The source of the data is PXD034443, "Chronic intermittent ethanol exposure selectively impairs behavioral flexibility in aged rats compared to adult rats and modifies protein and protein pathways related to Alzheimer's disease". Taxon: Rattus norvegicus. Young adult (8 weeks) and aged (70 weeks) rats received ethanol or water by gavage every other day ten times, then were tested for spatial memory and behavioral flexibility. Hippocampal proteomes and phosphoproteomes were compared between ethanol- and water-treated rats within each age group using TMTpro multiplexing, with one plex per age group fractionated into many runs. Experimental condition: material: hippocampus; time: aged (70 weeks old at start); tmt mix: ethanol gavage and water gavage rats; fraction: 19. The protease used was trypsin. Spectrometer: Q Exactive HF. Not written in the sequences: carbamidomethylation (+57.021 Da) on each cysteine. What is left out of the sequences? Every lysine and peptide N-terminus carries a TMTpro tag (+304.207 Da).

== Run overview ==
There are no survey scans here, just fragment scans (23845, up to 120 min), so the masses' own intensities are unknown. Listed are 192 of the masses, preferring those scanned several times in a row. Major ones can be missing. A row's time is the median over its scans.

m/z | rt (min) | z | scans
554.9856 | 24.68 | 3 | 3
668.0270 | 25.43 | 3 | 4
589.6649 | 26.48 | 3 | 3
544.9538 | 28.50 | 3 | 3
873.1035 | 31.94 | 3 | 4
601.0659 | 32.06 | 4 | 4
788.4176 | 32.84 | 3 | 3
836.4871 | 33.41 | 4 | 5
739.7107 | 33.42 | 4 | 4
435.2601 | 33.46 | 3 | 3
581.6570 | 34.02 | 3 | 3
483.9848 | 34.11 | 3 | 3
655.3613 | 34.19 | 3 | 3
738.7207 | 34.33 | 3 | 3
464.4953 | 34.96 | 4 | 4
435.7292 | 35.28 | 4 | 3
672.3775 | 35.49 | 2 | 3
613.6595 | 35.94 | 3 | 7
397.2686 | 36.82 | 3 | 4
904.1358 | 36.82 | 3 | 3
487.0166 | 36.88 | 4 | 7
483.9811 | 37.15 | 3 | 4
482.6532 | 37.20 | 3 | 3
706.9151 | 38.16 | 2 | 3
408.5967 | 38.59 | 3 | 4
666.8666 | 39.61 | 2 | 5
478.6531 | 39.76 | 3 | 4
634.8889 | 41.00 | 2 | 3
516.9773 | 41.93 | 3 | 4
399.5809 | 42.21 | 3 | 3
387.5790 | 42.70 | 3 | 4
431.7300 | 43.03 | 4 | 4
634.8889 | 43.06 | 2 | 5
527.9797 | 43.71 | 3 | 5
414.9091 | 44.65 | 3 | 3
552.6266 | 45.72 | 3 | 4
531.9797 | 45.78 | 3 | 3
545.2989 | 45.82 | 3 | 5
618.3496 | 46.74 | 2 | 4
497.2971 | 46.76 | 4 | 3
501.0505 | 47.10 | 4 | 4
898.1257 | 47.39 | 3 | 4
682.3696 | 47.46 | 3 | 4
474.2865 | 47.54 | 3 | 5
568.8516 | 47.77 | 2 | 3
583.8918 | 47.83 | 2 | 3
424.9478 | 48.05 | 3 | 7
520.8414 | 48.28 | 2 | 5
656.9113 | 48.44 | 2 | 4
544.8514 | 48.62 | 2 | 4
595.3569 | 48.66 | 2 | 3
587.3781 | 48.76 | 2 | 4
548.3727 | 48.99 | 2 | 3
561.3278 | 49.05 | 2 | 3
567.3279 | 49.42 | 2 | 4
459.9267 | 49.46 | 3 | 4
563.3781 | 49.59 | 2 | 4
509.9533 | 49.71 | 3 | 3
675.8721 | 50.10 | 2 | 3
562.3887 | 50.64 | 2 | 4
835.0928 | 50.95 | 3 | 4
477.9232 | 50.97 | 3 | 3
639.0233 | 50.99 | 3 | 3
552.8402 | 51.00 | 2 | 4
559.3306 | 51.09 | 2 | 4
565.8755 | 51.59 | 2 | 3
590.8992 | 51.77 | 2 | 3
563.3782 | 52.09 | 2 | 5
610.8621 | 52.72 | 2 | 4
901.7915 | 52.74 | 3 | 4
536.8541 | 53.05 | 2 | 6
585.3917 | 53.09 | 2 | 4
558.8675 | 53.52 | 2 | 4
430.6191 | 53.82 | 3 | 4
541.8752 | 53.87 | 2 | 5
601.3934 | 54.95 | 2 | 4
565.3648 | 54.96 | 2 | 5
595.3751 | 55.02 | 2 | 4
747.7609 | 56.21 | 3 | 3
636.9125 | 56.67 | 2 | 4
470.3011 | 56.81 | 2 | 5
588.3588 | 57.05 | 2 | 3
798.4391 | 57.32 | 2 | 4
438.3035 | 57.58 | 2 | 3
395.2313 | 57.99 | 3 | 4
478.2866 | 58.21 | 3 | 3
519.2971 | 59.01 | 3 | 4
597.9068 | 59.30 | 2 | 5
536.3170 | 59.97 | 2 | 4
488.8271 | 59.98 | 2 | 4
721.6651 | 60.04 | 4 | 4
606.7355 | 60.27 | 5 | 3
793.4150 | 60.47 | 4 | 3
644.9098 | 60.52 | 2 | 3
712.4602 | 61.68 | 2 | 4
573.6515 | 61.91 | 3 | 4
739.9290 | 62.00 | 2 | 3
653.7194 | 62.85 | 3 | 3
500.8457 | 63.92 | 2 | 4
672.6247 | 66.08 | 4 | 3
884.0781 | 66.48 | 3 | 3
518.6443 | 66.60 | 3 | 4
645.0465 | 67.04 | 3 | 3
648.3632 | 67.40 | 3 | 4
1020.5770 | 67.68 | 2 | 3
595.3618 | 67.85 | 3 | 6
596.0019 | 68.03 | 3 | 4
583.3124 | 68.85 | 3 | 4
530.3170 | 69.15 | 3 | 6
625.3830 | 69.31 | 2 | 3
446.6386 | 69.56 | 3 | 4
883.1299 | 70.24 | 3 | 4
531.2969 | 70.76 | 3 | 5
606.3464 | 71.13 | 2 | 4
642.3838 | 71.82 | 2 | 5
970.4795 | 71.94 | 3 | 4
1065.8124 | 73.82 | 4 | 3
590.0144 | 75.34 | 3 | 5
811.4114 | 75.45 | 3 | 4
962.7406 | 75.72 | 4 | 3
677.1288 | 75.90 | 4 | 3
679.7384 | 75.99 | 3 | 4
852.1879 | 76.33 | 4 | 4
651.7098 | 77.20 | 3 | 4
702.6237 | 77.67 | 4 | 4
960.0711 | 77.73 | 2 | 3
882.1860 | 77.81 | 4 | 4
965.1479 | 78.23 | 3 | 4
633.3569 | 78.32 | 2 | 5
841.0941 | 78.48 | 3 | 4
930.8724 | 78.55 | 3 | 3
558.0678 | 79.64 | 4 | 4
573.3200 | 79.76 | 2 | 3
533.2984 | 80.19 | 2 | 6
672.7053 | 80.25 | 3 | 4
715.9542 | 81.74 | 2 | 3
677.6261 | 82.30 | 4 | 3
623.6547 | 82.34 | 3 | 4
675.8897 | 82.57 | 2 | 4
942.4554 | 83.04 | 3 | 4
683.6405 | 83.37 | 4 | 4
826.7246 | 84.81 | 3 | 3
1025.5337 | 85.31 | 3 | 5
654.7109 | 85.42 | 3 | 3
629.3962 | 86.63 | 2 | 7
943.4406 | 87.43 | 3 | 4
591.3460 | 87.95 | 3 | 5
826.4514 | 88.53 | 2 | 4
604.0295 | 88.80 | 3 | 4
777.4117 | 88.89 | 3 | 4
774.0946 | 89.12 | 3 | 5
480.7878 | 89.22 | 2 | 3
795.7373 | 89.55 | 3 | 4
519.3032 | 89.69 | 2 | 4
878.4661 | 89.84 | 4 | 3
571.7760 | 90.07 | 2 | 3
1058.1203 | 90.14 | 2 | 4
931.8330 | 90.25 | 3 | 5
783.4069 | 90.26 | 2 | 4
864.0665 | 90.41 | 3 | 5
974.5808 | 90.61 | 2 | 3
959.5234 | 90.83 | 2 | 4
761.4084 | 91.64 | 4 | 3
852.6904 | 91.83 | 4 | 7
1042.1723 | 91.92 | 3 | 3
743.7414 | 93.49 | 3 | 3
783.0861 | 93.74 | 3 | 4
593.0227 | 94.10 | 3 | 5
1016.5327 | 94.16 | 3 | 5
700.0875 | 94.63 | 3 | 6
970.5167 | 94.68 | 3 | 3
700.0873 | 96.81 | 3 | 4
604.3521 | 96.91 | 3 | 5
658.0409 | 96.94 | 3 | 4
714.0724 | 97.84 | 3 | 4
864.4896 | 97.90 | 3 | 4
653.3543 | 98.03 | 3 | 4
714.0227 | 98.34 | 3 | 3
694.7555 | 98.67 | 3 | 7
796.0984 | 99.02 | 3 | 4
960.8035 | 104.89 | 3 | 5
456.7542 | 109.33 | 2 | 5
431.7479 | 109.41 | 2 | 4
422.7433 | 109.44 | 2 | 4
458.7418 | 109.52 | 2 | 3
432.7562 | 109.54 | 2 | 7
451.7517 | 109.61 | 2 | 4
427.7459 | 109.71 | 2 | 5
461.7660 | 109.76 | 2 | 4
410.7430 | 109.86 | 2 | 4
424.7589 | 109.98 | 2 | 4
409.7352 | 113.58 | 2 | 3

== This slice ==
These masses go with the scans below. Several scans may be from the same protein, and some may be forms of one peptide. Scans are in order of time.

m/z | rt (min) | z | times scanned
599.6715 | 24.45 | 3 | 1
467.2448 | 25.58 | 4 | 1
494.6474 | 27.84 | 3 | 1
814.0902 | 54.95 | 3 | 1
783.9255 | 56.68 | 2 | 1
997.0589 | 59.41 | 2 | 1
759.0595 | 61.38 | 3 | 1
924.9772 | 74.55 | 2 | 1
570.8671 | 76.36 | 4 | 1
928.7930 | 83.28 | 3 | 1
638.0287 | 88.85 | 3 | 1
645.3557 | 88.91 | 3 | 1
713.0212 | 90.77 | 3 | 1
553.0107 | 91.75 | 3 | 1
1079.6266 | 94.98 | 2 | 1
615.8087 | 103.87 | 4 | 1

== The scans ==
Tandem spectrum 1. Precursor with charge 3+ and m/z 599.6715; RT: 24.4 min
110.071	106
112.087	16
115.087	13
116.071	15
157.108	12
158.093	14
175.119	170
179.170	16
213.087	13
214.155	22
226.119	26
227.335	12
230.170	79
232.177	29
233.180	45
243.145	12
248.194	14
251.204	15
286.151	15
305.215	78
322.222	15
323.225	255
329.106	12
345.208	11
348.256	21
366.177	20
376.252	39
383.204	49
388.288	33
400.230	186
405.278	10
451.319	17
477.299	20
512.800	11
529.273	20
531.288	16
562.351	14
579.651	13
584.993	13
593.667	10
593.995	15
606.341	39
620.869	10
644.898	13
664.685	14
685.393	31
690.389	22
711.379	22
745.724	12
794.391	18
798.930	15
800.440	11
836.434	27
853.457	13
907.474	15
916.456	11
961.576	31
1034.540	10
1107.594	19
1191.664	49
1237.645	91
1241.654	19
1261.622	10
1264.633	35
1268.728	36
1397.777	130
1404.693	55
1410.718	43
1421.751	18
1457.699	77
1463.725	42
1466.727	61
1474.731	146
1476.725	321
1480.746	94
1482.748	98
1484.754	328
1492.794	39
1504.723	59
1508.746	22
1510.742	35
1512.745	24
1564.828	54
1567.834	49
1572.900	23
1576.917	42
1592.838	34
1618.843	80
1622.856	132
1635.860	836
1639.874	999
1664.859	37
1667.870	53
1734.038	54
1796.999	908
Possible sequences:
1) ATETEKEPQR 0.99
Peak assignments: parent at 1796.999 | y3 at 400.230 | y1 at 175.119 | b7 at 1397.777 | whole tag at 305.215 | y3-17 at 383.204 | y7 at 1191.664 | b3 at 606.341 | b1 at 376.252 | b6 at 1268.728 | y5 at 961.576 | b5 at 836.434 | b7-18^2 at 690.389 | y9^2 at 711.379 | a1 at 348.256 | y4 at 529.273 | b2 at 477.299 | y9 at 1421.751 | Imm-R-17 at 112.087 | y2-17 at 286.151 | parent-17^3 at 593.995 | y1-17 at 158.093 | y1-18 at 157.108 | parent-18^3 at 593.667

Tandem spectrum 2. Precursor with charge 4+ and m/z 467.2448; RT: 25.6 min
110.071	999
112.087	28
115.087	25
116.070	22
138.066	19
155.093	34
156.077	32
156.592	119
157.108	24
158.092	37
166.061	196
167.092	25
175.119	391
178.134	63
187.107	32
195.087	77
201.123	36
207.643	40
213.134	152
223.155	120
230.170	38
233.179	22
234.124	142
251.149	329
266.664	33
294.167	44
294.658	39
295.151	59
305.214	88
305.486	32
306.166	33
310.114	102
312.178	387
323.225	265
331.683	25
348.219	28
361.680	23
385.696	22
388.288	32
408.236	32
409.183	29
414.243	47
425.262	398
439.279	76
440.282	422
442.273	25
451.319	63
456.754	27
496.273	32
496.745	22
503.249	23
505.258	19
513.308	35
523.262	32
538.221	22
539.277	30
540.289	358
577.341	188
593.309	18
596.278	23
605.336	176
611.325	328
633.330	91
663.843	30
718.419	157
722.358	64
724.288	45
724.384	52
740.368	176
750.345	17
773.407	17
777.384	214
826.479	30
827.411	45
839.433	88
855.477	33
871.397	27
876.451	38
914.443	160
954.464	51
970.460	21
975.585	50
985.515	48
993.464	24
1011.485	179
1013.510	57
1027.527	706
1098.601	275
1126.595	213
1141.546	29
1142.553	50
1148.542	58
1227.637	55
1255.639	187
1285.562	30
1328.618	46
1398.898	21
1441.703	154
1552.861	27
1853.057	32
Possible sequences:
1) LHYHGDVEADLHR 0.99
Peak assignments: Imm-H at 110.071 | b6 at 1027.527 | y3 at 425.262 | y1 at 175.119 | y2 at 312.178 | y4 at 540.289 | int. LH at 251.149 | y5 at 611.325 | a7 at 1098.601 | b7 at 1126.595 | b8 at 1255.639 | y9 at 1011.485 | y6 at 740.368 | b3 at 718.419 | b10 at 1441.703 | y3^2 at 213.134 | int. LH-28 at 223.155 | y2^2 at 156.592 | int. HGD at 310.114 | whole tag at 305.214 | y7 at 839.433 | int. HG at 195.087 | y6-18 at 722.358 | y2-17 at 295.151 | y10 at 1148.542 | a8 at 1227.637 | y8 at 954.464 | y2-18 at 294.167 | y1-17 at 158.092 | y5^2 at 306.166 | b4 at 855.477 | y3-17 at 408.236 | y4-17 at 523.262 | b9^2 at 663.843 | int. HGDV at 409.183 | Imm-R-17 at 112.087 | b5^2 at 456.754 | int. HG-28 at 167.092 | y1-18 at 157.108 | y6-18^2 at 361.680 | b6-18^2 at 505.258 | y5-18 at 593.309

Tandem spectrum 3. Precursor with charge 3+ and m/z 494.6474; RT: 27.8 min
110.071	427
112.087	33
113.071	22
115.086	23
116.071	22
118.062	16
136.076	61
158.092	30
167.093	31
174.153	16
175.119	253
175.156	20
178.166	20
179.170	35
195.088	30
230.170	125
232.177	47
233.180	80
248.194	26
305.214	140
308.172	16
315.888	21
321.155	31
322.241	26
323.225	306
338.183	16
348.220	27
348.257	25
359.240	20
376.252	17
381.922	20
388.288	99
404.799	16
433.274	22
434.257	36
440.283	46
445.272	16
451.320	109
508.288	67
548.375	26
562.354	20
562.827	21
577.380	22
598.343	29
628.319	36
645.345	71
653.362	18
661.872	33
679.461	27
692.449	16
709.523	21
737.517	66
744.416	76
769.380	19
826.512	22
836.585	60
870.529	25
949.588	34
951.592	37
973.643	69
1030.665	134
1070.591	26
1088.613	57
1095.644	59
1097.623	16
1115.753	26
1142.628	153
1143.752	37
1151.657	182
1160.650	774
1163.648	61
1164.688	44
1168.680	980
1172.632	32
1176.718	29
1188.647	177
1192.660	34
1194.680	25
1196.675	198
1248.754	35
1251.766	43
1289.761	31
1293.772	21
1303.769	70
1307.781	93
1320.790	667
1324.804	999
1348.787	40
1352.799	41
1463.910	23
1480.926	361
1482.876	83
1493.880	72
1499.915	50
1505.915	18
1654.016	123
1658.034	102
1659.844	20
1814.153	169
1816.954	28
Possible sequences:
1) KVHGLYR selected as M+1 0.90
Peak assignments: Imm-H at 110.071 | parent at 1480.926 | y1 at 175.119 | whole tag at 305.214 | b4 at 1030.665 | y6 at 744.416 | y5 at 645.345 | b3 at 973.643 | y4 at 508.288 | b1 at 737.517 | Imm-Y at 136.076 | b2 at 836.585 | b5 at 1143.752 | y5-17 at 628.319 | Imm-R-17 at 112.087 | y2-17 at 321.155 | y1-17 at 158.092 | a5 at 1115.753 | a1 at 709.523 | y2 at 338.183

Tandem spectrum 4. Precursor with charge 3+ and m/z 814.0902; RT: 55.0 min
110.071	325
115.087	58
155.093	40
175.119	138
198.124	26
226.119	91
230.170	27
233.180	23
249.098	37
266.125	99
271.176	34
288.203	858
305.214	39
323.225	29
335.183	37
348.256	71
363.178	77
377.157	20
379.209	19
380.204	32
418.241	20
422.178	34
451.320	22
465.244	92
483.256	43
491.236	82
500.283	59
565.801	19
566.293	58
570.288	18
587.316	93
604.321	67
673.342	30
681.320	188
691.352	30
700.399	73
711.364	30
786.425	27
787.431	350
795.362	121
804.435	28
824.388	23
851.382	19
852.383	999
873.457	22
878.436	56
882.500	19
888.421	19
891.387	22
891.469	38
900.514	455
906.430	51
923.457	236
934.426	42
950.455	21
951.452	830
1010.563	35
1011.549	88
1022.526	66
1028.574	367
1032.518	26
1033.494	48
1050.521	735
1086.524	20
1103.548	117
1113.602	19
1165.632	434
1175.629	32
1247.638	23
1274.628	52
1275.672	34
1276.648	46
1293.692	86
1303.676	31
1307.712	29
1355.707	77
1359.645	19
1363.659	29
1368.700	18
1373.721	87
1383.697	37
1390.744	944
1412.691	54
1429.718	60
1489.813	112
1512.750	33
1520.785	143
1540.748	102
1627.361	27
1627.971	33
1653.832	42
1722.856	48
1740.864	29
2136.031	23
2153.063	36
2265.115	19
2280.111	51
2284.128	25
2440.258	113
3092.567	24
Possible sequences:
1) CTDNGVVPQHQLSISPDIR 0.99
Peak assignments: b5 at 852.383 | y12 at 1390.744 | y2 at 288.203 | b6 at 951.452 | b7 at 1050.521 | y8 at 900.514 | y10 at 1165.632 | y9 at 1028.574 | y7 at 787.431 | Imm-H at 110.071 | a6 at 923.457 | b3 at 681.320 | y1 at 175.119 | b4 at 795.362 | parent at 2440.258 | y13 at 1489.813 | b11 at 1540.748 | int. QH at 266.125 | y5 at 587.316 | b1 at 465.244 | int. PQ at 226.119 | y9-17 at 1011.549 | y12-17 at 1373.721 | y11 at 1293.692 | int. PQHQ at 491.236 | int. PQH at 363.178 | y6 at 700.399 | int. PQHQL at 604.321 | a7 at 1022.526 | y4 at 500.283 | b2 at 566.293 | b10 at 1412.691 | b7-17 at 1033.494 | b13-18 at 1722.856 | y4-17 at 483.256 | b12 at 1653.832 | b6-17 at 934.426 | whole tag at 305.214 | b17 at 2153.063 | y9-18 at 1010.563 | y2-17 at 271.176 | y11-18 at 1275.672 | a11 at 1512.750 | int. PQHQLS at 691.352 | b13 at 1740.864 | y14-17^2 at 786.425 | int. PQ-28 at 198.124 | b7-18 at 1032.518 | a5 at 824.388 | b17-17 at 2136.031 | y8-18 at 882.500 | int. HQL at 379.209 | y5-17 at 570.288

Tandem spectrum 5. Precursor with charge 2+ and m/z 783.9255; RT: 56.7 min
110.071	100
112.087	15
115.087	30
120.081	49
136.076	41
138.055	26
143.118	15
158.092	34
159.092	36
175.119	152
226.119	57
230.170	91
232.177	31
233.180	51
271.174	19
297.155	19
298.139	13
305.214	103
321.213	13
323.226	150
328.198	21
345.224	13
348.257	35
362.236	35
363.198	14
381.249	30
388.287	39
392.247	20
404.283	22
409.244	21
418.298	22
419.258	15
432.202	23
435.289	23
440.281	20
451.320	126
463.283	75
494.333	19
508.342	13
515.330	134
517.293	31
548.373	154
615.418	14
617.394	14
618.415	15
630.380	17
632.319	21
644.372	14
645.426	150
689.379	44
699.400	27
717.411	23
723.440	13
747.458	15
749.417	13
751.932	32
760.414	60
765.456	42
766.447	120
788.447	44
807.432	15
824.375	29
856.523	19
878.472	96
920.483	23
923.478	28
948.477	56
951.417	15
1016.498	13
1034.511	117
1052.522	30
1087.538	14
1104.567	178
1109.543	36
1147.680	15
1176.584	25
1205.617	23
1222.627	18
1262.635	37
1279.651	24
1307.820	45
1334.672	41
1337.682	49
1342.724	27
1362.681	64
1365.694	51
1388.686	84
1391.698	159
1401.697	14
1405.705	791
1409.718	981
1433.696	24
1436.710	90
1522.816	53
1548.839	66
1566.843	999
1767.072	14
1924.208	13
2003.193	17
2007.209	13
Possible sequences:
1) GTPEAYEGLGIR 0.99
Peak assignments: parent at 1566.843 | y10 at 1104.567 | y1 at 175.119 | y5 at 515.330 | b7-18 at 1034.511 | whole tag at 305.214 | y8 at 878.472 | b2 at 463.283 | b5 at 760.414 | b4 at 689.379 | Imm-Y at 136.076 | b8 at 1109.543 | b1 at 362.236 | y1-17 at 158.092 | b7 at 1052.522 | b6 at 923.478 | b10 at 1279.651 | a2 at 435.289 | y11 at 1205.617 | y3-17 at 328.198 | y2-17 at 271.174 | b9 at 1222.627 | y7 at 807.432 | Imm-R-17 at 112.087 | y6 at 644.372 | y10-17 at 1087.538 | y3 at 345.224

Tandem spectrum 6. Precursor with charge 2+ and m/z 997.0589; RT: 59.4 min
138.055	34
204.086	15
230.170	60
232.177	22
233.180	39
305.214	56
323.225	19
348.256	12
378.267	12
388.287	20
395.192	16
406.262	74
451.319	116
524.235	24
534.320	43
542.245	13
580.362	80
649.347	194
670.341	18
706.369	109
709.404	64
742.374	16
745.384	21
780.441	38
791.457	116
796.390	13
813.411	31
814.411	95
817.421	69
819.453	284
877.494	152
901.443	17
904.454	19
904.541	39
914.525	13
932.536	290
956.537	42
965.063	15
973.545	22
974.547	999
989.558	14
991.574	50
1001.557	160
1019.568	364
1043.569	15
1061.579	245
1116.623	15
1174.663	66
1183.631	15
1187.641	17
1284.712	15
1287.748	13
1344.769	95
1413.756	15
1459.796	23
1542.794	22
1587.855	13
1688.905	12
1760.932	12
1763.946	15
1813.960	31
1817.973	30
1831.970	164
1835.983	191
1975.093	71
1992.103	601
Possible sequences:
1) TQN(deam)GLLSPPAEEK 0.99
Peak assignments: y6 at 974.547 | b7 at 1019.568 | b6 at 932.536 | b5 at 819.453 | y7 at 1061.579 | b3 at 649.347 | b7-18 at 1001.557 | y5 at 877.494 | a5 at 791.457 | y1 at 451.319 | b4 at 706.369 | y10 at 1344.769 | y2 at 580.362 | b1 at 406.262 | y8 at 1174.663 | y3 at 709.404 | whole tag at 305.214 | a7 at 991.574 | b2 at 534.320 | y6-18 at 956.537 | a6 at 904.541 | y4 at 780.441 | int. PPAEE at 524.235 | y11 at 1459.796 | b12 at 1542.794 | int. PPAE at 395.192 | b8 at 1116.623 | b11 at 1413.756 | y7-18 at 1043.569 | b10 at 1284.712 | y12 at 1587.855 | b6-18 at 914.525 | y9 at 1287.748 | a1 at 378.267

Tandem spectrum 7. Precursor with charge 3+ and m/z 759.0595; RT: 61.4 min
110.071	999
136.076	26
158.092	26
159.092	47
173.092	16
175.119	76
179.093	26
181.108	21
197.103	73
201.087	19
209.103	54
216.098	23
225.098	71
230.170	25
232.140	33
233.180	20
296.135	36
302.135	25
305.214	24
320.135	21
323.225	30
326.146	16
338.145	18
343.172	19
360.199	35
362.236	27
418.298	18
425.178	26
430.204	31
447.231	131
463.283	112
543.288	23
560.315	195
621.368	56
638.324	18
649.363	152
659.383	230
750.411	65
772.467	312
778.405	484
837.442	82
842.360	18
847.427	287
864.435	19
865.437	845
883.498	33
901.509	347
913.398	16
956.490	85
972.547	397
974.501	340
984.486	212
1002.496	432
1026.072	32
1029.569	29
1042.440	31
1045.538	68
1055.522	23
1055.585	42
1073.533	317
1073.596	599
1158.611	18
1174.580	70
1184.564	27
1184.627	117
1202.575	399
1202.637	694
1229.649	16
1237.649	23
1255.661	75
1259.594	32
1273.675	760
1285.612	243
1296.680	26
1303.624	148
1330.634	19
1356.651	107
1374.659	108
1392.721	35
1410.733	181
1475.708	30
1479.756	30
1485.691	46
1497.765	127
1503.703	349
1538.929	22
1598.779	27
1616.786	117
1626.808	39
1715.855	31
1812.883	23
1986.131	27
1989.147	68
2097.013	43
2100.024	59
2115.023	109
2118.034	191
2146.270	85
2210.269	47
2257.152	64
Possible sequences:
1) GTWESHAETAELVLSQGR 0.99
Peak assignments: Imm-H at 110.071 | b5 at 865.437 | y12 at 1273.675 | y11 at 1202.637 | y10 at 1073.596 | b4 at 778.405 | b6 at 1002.496 | b8 at 1202.575 | y9 at 972.547 | b11 at 1503.703 | y8 at 901.509 | a6 at 974.501 | b7 at 1073.533 | y7 at 772.467 | b5-18 at 847.427 | b9-18 at 1285.612 | y6 at 659.383 | b6-18 at 984.486 | y5 at 560.315 | y13 at 1410.733 | b3 at 649.363 | b9 at 1303.624 | y4 at 447.231 | y14 at 1497.765 | y11-18 at 1184.627 | b12 at 1616.786 | b2 at 463.283 | b10 at 1374.659 | b10-18 at 1356.651 | a5 at 837.442 | y1 at 175.119 | y12-18 at 1255.661 | int. SH-28 at 197.103 | int. SH at 225.098 | a8 at 1174.580 | a7 at 1045.538 | a4 at 750.411 | a3 at 621.368 | int. HA at 209.103 | Imm-W at 159.092 | b11-18 at 1485.691 | y10-18 at 1055.585 | y15 at 1626.808 | int. SHA at 296.135 | y13-18 at 1392.721 | y3 at 360.199 | y8-18 at 883.498 | y2 at 232.140 | b13 at 1715.855 | y4-17 at 430.204 | a11 at 1475.708 | y14-18 at 1479.756 | b1 at 362.236 | b8-18 at 1184.564 | b12-18 at 1598.779 | int. ESHA at 425.178 | y1-17 at 158.092 | int. AET at 302.135 | whole tag at 305.214 | b7-18 at 1055.522 | y5-17 at 543.288 | int. SQ at 216.098 | y16 at 1812.883 | int. HA-28 at 181.108 | int. HAE-18 at 320.135 | y3-17 at 343.172 | int. AE at 201.087 | int. HAE at 338.145 | int. TA at 173.092

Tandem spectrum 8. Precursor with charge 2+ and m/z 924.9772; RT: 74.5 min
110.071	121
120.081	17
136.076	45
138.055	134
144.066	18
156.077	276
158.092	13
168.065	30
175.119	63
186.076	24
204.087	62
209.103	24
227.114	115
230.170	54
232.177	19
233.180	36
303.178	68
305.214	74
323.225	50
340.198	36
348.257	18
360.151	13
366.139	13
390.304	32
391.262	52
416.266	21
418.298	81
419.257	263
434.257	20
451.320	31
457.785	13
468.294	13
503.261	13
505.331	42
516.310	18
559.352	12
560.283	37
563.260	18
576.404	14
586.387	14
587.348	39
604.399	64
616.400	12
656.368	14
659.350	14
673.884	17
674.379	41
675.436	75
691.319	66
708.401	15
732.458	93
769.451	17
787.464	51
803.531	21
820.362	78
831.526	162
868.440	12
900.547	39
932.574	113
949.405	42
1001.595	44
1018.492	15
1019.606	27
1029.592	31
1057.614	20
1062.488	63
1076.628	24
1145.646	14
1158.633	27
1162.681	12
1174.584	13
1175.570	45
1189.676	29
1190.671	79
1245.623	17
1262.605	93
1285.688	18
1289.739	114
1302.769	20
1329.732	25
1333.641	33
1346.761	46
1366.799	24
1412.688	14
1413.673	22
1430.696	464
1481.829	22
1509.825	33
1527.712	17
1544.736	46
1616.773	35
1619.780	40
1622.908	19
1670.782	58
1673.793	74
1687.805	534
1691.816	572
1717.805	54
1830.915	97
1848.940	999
Possible sequences:
1) NPASLLEEQMEGAR 0.99
Peak assignments: parent at 1848.940 | y13 at 1430.696 | b1 at 419.257 | y11 at 1262.605 | y7 at 820.362 | whole tag at 305.214 | y3 at 303.178 | y6 at 691.319 | y1 at 175.119 | y9 at 1062.488 | a1 at 391.262 | b5 at 787.464 | y10 at 1175.570 | a7 at 1001.595 | y8 at 949.405 | b4 at 674.379 | b3 at 587.348 | b6 at 900.547 | y12 at 1333.641 | b7 at 1029.592 | b8 at 1158.633 | y13-17 at 1413.673 | b2 at 516.310 | y5 at 563.260 | b5-18 at 769.451 | b4-18 at 656.368 | y13-18 at 1412.688 | y1-17 at 158.092 | a3 at 559.352

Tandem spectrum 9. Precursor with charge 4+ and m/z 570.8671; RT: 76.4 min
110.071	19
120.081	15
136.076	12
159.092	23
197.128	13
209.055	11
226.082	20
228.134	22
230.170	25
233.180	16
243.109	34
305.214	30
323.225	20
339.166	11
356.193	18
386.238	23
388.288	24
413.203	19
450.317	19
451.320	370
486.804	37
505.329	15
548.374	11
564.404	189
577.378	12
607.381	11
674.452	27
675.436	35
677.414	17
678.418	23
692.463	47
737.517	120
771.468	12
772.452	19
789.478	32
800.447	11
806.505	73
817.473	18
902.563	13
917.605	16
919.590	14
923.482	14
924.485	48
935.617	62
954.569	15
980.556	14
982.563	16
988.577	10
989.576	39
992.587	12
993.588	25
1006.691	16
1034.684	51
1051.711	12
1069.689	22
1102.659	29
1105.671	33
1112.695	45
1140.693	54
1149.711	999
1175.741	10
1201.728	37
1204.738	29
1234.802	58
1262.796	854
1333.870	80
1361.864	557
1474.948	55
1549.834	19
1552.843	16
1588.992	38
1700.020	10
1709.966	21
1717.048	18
Possible sequences:
1) KPTVDLVINQLK 0.99
Peak assignments: b5 at 1149.711 | b6 at 1262.796 | b7 at 1361.864 | y1 at 451.320 | y2 at 564.404 | b1 at 737.517 | a7 at 1333.870 | y4 at 806.505 | b3 at 935.617 | a6 at 1234.802 | b8 at 1474.948 | b4 at 1034.684 | y3 at 692.463 | b9 at 1588.992 | y3-17 at 675.436 | int. NQ at 243.109 | y4-17 at 789.478 | whole tag at 305.214 | y3-18 at 674.452 | int. IN at 228.134 | int. PTVD at 413.203 | int. INQ at 356.193 | b10 at 1717.048 | b3-18 at 917.605 | a4 at 1006.691 | y5 at 919.590 | y5-17 at 902.563 | b10-17 at 1700.020

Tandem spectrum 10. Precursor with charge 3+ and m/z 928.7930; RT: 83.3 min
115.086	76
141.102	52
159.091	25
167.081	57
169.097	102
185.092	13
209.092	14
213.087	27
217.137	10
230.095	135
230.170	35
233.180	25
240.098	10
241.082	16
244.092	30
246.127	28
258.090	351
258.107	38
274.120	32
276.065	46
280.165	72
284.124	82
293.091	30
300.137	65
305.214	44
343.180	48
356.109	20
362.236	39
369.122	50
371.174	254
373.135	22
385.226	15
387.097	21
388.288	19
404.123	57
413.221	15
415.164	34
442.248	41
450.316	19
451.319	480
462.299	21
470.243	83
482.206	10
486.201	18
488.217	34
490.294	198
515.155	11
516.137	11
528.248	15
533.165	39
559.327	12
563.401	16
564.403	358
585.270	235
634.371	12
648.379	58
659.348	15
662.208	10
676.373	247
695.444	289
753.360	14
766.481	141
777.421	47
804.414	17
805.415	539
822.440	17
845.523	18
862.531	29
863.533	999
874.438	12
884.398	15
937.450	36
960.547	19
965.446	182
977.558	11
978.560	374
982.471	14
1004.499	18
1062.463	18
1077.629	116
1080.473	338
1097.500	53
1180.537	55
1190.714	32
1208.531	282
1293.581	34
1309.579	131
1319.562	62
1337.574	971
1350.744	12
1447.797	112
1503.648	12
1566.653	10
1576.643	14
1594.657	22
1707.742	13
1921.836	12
Possible sequences:
1) GQWECDQEPCLVDPAMIK 0.99
Peak assignments: y5 at 863.533 | b8 at 1337.574 | b4 at 805.415 | y1 at 451.319 | y6 at 978.560 | y2 at 564.403 | int. PC at 258.090 | b6 at 1080.473 | y3 at 695.444 | b7 at 1208.531 | int. PCL at 371.174 | b3 at 676.373 | int. PCLVD at 585.270 | b2 at 490.294 | b5 at 965.446 | y4 at 766.481 | int. PC-28 at 230.095 | a8 at 1309.579 | y7 at 1077.629 | y10 at 1447.797 | int. PA at 169.097 | int. PCLV at 470.243 | int. DPA at 284.124 | int. PAM at 300.137 | b8-18 at 1319.562 | a3 at 648.379 | int. CDQ at 404.123 | a7 at 1180.537 | int. PA-28 at 141.102 | a4 at 777.421 | int. CD at 276.065 | whole tag at 305.214 | int. ECDQ at 533.165 | b1 at 362.236 | int. QE at 258.107 | a5 at 937.450 | int. CLVD at 488.217 | int. DPAM at 415.164 | y8 at 1190.714 | int. CL at 274.120 | int. DQ at 244.092 | int. CL-28 at 246.127 | int. DP at 213.087 | Imm-W at 159.091 | int. DQE at 373.135 | b10 at 1594.657 | a2 at 462.299 | y6-18 at 960.547 | b6-18 at 1062.463 | int. PAMI at 413.221 | b3-17 at 659.348 | b10-18 at 1576.643 | b11 at 1707.742 | int. DP-28 at 185.092 | y9 at 1350.744 | b13 at 1921.836 | a10 at 1566.653 | int. QE-18 at 240.098

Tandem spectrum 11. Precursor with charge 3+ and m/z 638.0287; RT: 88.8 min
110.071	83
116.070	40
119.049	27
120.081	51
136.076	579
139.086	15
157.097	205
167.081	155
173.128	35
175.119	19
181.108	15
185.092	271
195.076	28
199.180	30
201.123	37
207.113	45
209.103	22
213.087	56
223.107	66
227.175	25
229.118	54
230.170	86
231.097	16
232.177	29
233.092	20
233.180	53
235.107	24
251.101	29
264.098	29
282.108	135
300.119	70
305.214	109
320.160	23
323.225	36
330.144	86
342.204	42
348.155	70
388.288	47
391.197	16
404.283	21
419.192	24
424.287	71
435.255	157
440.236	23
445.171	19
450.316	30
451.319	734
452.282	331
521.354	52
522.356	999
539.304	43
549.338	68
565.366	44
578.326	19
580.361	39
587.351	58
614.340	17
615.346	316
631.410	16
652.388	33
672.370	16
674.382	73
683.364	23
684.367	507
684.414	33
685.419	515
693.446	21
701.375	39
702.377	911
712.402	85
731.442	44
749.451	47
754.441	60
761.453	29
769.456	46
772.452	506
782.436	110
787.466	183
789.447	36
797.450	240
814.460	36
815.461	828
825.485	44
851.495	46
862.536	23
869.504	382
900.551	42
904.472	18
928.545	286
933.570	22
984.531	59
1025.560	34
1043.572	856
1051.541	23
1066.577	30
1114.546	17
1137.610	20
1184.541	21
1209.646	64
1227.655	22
Possible sequences:
1) FYSLLDPSYAK 0.99
Peak assignments: y2 at 522.356 | b3 at 702.377 | b6 at 1043.572 | b4 at 815.461 | y1 at 451.319 | Imm-Y at 136.076 | y3 at 685.419 | b3-18 at 684.367 | y4 at 772.452 | y5 at 869.504 | b1 at 452.282 | b2 at 615.346 | b5 at 928.545 | int. PS at 185.092 | b4-18 at 797.450 | int. PS-28 at 157.097 | a4 at 787.466 | y5^2 at 435.255 | int. PS-18 at 167.081 | int. DPS-18 at 282.108 | whole tag at 305.214 | int. PSY-18 at 330.144 | a3 at 674.382 | a1 at 424.287 | int. DPS at 300.119 | int. PSY at 348.155 | int. YS-28 at 223.107 | b8-18 at 1209.646 | y4-18 at 754.441 | y6 at 984.531 | a2 at 587.351 | int. DP at 213.087 | int. LD at 229.118 | Imm-F at 120.081 | y5-18 at 851.495 | int. YA-28 at 207.113 | a5 at 900.551 | int. LLD at 342.204 | int. SL at 201.123 | int. SL-28 at 173.128 | b6-18 at 1025.560 | int. LL-28 at 199.180 | int. YS at 251.101 | int. LL at 227.175 | int. YA at 235.107 | int. PSYA at 419.192 | b8 at 1227.655 | int. YS-18 at 233.092

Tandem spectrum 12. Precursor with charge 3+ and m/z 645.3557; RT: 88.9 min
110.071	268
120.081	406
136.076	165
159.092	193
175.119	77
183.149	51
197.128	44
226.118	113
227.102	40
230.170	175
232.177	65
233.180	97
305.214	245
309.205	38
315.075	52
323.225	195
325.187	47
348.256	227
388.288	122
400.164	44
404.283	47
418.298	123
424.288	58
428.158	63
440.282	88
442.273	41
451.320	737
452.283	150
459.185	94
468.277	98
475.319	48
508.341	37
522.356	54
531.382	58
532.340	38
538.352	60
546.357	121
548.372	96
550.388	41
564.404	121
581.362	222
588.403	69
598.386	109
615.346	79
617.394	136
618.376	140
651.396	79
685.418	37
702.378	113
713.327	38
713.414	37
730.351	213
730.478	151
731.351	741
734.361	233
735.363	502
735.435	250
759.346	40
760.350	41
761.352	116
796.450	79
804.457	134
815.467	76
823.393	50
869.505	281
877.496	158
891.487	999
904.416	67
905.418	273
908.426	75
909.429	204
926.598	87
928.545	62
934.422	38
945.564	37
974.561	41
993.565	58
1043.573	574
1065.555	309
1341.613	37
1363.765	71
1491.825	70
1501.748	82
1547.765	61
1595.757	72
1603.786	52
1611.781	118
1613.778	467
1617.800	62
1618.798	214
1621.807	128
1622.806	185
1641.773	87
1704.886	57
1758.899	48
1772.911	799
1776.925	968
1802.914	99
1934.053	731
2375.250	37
Compared with scan 11, the neutral mass is about 21.98 Da heavier. Recurring here: that scan's b2, b3, b4, b5, y1, y2, y3 and y5. Moved by the same mass: that scan's b6 to 1065.555.
Possible sequences:
1) FYSLLDPSYAK with a sodium ion in place of a proton (+21.982 Da) (unlocalised) 0.75
Peak assignments: y1 at 451.320 | parent at 1934.053 | Imm-F at 120.081 | b6 at 1065.555 | y5 at 869.505 | whole tag at 305.214 | Imm-Y at 136.076 | b1 at 452.283 | b3 at 702.378 | b2 at 615.346 | b4 at 815.467 | b5 at 928.545 | a1 at 424.288 | y2 at 522.356 | y3 at 685.418

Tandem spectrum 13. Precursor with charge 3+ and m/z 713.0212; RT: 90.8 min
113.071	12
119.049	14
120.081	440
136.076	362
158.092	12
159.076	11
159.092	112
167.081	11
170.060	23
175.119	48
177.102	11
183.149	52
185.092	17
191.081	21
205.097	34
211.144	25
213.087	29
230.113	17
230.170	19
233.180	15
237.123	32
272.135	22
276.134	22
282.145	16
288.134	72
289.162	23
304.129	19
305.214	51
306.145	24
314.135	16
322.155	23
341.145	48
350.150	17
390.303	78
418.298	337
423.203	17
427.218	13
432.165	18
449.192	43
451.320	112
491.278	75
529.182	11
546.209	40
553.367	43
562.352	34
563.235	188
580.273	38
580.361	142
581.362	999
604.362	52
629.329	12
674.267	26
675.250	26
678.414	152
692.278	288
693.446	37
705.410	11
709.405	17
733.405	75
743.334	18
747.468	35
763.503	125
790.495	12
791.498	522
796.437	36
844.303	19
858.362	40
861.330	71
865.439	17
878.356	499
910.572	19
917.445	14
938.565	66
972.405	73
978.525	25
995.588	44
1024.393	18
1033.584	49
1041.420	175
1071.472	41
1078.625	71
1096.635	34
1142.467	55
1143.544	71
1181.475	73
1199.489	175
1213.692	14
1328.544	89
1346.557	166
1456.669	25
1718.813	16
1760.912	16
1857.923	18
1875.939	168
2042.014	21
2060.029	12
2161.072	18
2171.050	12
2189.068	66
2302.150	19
Possible sequences:
1) IYPIFGTYWENCNR 0.99
Peak assignments: b2 at 581.362 | b4 at 791.498 | y6 at 878.356 | Imm-F at 120.081 | Imm-Y at 136.076 | b1 at 418.298 | y5 at 692.278 | y4 at 563.235 | y7 at 1041.420 | y9 at 1199.489 | y10 at 1346.557 | b3 at 678.414 | a4 at 763.503 | Imm-W at 159.092 | y10-18 at 1328.544 | a1 at 390.303 | y9-18 at 1181.475 | int. FGT-18 at 288.134 | b7-18 at 1078.625 | y6-17 at 861.330 | b5 at 938.565 | y8 at 1142.467 | int. PI-28 at 183.149 | whole tag at 305.214 | y1 at 175.119 | b6 at 995.588 | y3 at 449.192 | a2 at 553.367 | y4-17 at 546.209 | int. FG at 205.097 | b7 at 1096.635 | y5-17 at 675.250 | y5-18 at 674.267 | int. PI at 211.144 | int. FGT at 306.145 | y2 at 289.162 | int. YW-28 at 322.155 | y2-17 at 272.135 | a5 at 910.572 | y7-17 at 1024.393 | y3-17 at 432.165 | int. YW at 350.150 | y1-17 at 158.092 | int. FG-28 at 177.102 | int. GT at 159.076

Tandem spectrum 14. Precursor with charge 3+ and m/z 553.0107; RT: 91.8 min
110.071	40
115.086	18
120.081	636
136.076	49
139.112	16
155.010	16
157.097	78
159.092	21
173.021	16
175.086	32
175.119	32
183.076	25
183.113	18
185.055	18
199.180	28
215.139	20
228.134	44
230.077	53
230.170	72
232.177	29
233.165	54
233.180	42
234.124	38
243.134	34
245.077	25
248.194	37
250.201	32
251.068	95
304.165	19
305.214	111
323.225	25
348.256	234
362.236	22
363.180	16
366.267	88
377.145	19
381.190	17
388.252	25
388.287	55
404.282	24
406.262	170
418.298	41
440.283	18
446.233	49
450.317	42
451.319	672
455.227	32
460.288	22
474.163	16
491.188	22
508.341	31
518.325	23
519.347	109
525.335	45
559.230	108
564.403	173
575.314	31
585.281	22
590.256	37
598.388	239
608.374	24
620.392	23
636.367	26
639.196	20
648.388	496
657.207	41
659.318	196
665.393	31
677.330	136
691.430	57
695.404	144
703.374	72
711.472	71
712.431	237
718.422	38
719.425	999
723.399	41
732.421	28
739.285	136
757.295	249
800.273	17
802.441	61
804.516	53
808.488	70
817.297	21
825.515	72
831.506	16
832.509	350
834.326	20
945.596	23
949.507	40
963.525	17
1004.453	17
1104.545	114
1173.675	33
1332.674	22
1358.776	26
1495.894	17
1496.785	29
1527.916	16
Possible sequences:
1) TLEAILNFK 0.99
Peak assignments: b4 at 719.425 | y1 at 451.319 | Imm-F at 120.081 | b3 at 648.388 | b5 at 832.509 | y2 at 598.388 | y3 at 712.431 | b1 at 406.262 | y3-17 at 695.404 | whole tag at 305.214 | b2 at 519.347 | y4 at 825.515 | y4-17 at 808.488 | a4 at 691.430 | a5 at 804.516 | int. LN at 228.134 | int. LE at 243.134 | b6 at 945.596 | a3 at 620.392 | int. LE-28 at 215.139

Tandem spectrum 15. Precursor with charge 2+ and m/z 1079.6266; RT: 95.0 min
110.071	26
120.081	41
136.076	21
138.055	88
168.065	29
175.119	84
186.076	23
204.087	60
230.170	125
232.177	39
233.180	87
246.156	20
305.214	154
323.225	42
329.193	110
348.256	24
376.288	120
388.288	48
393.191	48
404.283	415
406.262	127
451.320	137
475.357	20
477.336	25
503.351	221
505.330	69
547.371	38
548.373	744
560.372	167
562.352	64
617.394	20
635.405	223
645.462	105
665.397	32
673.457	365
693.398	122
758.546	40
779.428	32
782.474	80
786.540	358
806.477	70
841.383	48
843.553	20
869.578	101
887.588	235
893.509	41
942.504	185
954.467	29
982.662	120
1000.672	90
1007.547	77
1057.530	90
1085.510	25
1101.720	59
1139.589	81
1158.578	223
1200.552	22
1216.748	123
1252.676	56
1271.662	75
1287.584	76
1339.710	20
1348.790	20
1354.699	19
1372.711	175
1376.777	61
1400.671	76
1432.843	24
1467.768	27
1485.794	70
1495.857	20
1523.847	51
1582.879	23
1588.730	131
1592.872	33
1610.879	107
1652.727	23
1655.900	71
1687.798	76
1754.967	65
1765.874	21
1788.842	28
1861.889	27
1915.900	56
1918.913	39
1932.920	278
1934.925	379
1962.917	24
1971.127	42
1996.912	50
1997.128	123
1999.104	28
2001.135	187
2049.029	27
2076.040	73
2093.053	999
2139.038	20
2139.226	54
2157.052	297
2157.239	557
Possible sequences:
1) VVGLITITDCFSPK 0.99
Peak assignments: y2 at 548.373 | b1 at 404.283 | b4 at 673.457 | b5 at 786.540 | b6 at 887.588 | y7 at 1158.578 | y3 at 635.405 | b2 at 503.351 | y5 at 942.504 | y9 at 1372.711 | b3 at 560.372 | whole tag at 305.214 | y1 at 451.320 | b9 at 1216.748 | b7-18 at 982.662 | a1 at 376.288 | b12 at 1610.879 | a4 at 645.462 | b6-18 at 869.578 | y6 at 1057.530 | b7 at 1000.672 | y4 at 782.474 | y8 at 1271.662 | y12 at 1655.900 | y10 at 1485.794 | y13 at 1754.967 | b10 at 1376.777 | b8 at 1101.720 | b11 at 1523.847 | Imm-F at 120.081 | a5 at 758.546 | b12-18 at 1592.872 | a12 at 1582.879 | a11 at 1495.857 | y3-18 at 617.394 | a2 at 475.357 | a10 at 1348.790 | y9-18 at 1354.699
Probable second peptide in the scan: TVGMLSNMISFYDM(ox)AR [z=2] - y1 at 175.119 | y2 at 246.156 | y3 at 393.191 | b2 at 505.330 | b3 at 562.352 | b5 at 806.477 | b6 at 893.509 | b7 at 1007.547

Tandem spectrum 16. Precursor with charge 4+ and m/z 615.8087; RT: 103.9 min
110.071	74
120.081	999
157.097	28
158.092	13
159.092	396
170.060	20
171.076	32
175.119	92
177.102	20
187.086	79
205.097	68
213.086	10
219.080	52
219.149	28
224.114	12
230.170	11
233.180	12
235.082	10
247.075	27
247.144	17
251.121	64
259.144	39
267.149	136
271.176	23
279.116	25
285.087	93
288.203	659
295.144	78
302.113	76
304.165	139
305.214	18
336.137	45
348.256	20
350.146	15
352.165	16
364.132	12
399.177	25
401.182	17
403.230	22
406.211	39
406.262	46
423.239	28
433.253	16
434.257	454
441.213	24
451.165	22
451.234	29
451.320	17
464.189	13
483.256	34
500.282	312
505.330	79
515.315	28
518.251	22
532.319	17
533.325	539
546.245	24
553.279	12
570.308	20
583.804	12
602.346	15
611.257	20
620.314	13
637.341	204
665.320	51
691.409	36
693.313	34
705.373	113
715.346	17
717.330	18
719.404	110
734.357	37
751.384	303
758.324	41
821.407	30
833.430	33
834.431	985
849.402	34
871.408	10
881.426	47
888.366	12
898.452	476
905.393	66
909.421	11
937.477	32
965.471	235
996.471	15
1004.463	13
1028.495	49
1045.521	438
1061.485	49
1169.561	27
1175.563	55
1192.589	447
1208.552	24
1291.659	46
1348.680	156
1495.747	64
Possible sequences:
1) EVWDMFGVFFFNHPDLR 0.99
Peak assignments: Imm-F at 120.081 | b4 at 834.431 | y2 at 288.203 | b2 at 533.325 | y7 at 898.452 | b1 at 434.257 | y9 at 1192.589 | y8 at 1045.521 | Imm-W at 159.092 | y4 at 500.282 | y6 at 751.384 | b5 at 965.471 | y5 at 637.341 | y11 at 1348.680 | int. FGV at 304.165 | int. FF-28 at 267.149 | b3 at 719.404 | y1 at 175.119 | a2 at 505.330 | int. FF at 295.144 | int. WD at 302.113 | Imm-H at 110.071 | int. FG at 205.097 | y12 at 1495.747 | int. MF-28 at 251.121 | y9-17 at 1175.563 | int. DM-28 at 219.080 | y8-17 at 1028.495 | y7-17 at 881.426 | a1 at 406.262 | y10 at 1291.659 | int. MFG at 336.137 | y6-17 at 734.357 | a3 at 691.409 | y4-17 at 483.256 | a5 at 937.477 | int. FGVF at 451.234 | int. GV at 157.097 | b2-18 at 515.315 | int. VF-28 at 219.149 | b7 at 1169.561 | int. DM at 247.075 | int. FNH at 399.177 | int. MF at 279.116 | y7-17^2 at 441.213 | int. FFNH at 546.245 | y2-17 at 271.176 | y3 at 403.230 | int. DMFG at 451.165 | int. FG-28 at 177.102 | whole tag at 305.214 | int. VF at 247.144 | int. VWD at 401.182 | int. HPD at 350.146 | y5-17 at 620.314 | y1-17 at 158.092 | int. NHPD at 464.189 | y14^2 at 871.408 | int. PD at 213.086

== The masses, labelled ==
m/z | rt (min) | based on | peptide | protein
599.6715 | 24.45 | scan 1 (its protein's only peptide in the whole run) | ATETEKEPQR | Kif1a (rests on one peptide)
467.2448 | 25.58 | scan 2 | LHYHGDVEADLHR | Adcy9
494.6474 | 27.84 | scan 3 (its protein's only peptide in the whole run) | KVHGLYR selected as M+1 | Scamp1 (rests on one peptide)
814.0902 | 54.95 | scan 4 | CTDNGVVPQHQLSISPDIR | Adcy9
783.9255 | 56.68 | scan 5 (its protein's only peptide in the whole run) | GTPEAYEGLGIR | Dusp26 (rests on one peptide)
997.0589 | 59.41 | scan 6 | TQN(deam)GLLSPPAEEK | Adcy9
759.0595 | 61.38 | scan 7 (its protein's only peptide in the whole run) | GTWESHAETAELVLSQGR | Gnl1 (rests on one peptide)
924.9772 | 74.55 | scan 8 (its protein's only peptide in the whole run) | NPASLLEEQMEGAR | Arhgef11 (rests on one peptide)
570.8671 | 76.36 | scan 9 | KPTVDLVINQLK | Sacs
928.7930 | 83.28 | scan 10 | GQWECDQEPCLVDPAMIK | Tinagl1
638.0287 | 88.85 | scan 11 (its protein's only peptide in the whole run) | FYSLLDPSYAK | Stt3a (rests on one peptide)
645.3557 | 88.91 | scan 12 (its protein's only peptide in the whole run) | FYSLLDPSYAK with a sodium ion in place of a proton (+21.982 Da); the site is not settled (uncertain) | Stt3a, if the peptide is right (rests on one peptide)
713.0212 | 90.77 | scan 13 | IYPIFGTYWENCNR | Tinagl1
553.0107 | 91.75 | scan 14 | TLEAILNFK | Trappc9
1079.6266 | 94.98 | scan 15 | VVGLITITDCFSPK | Trappc9
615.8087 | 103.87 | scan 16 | EVWDMFGVFFFNHPDLR | Ndufs3

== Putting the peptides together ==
- Scans 2, 4 and 6: 3 peptides of Adenylate cyclase type 9 (Adcy9, M0R5U4). These scans cover residues 691-703, 1026-1038 and 1265-1283 of its 1373 residues.
- Scans 10 and 13: 2 peptides of Tubulointerstitial nephritis antigen-like (Tinagl1, Q9EQT5). These scans cover residues 110-123 and 130-147 of its 467 residues.
- Scans 14 and 15: 2 peptides of Trafficking protein particle complex subunit 9 (Trappc9, E9PU02). These scans cover residues 77-90 and 844-852 of its 1139 residues.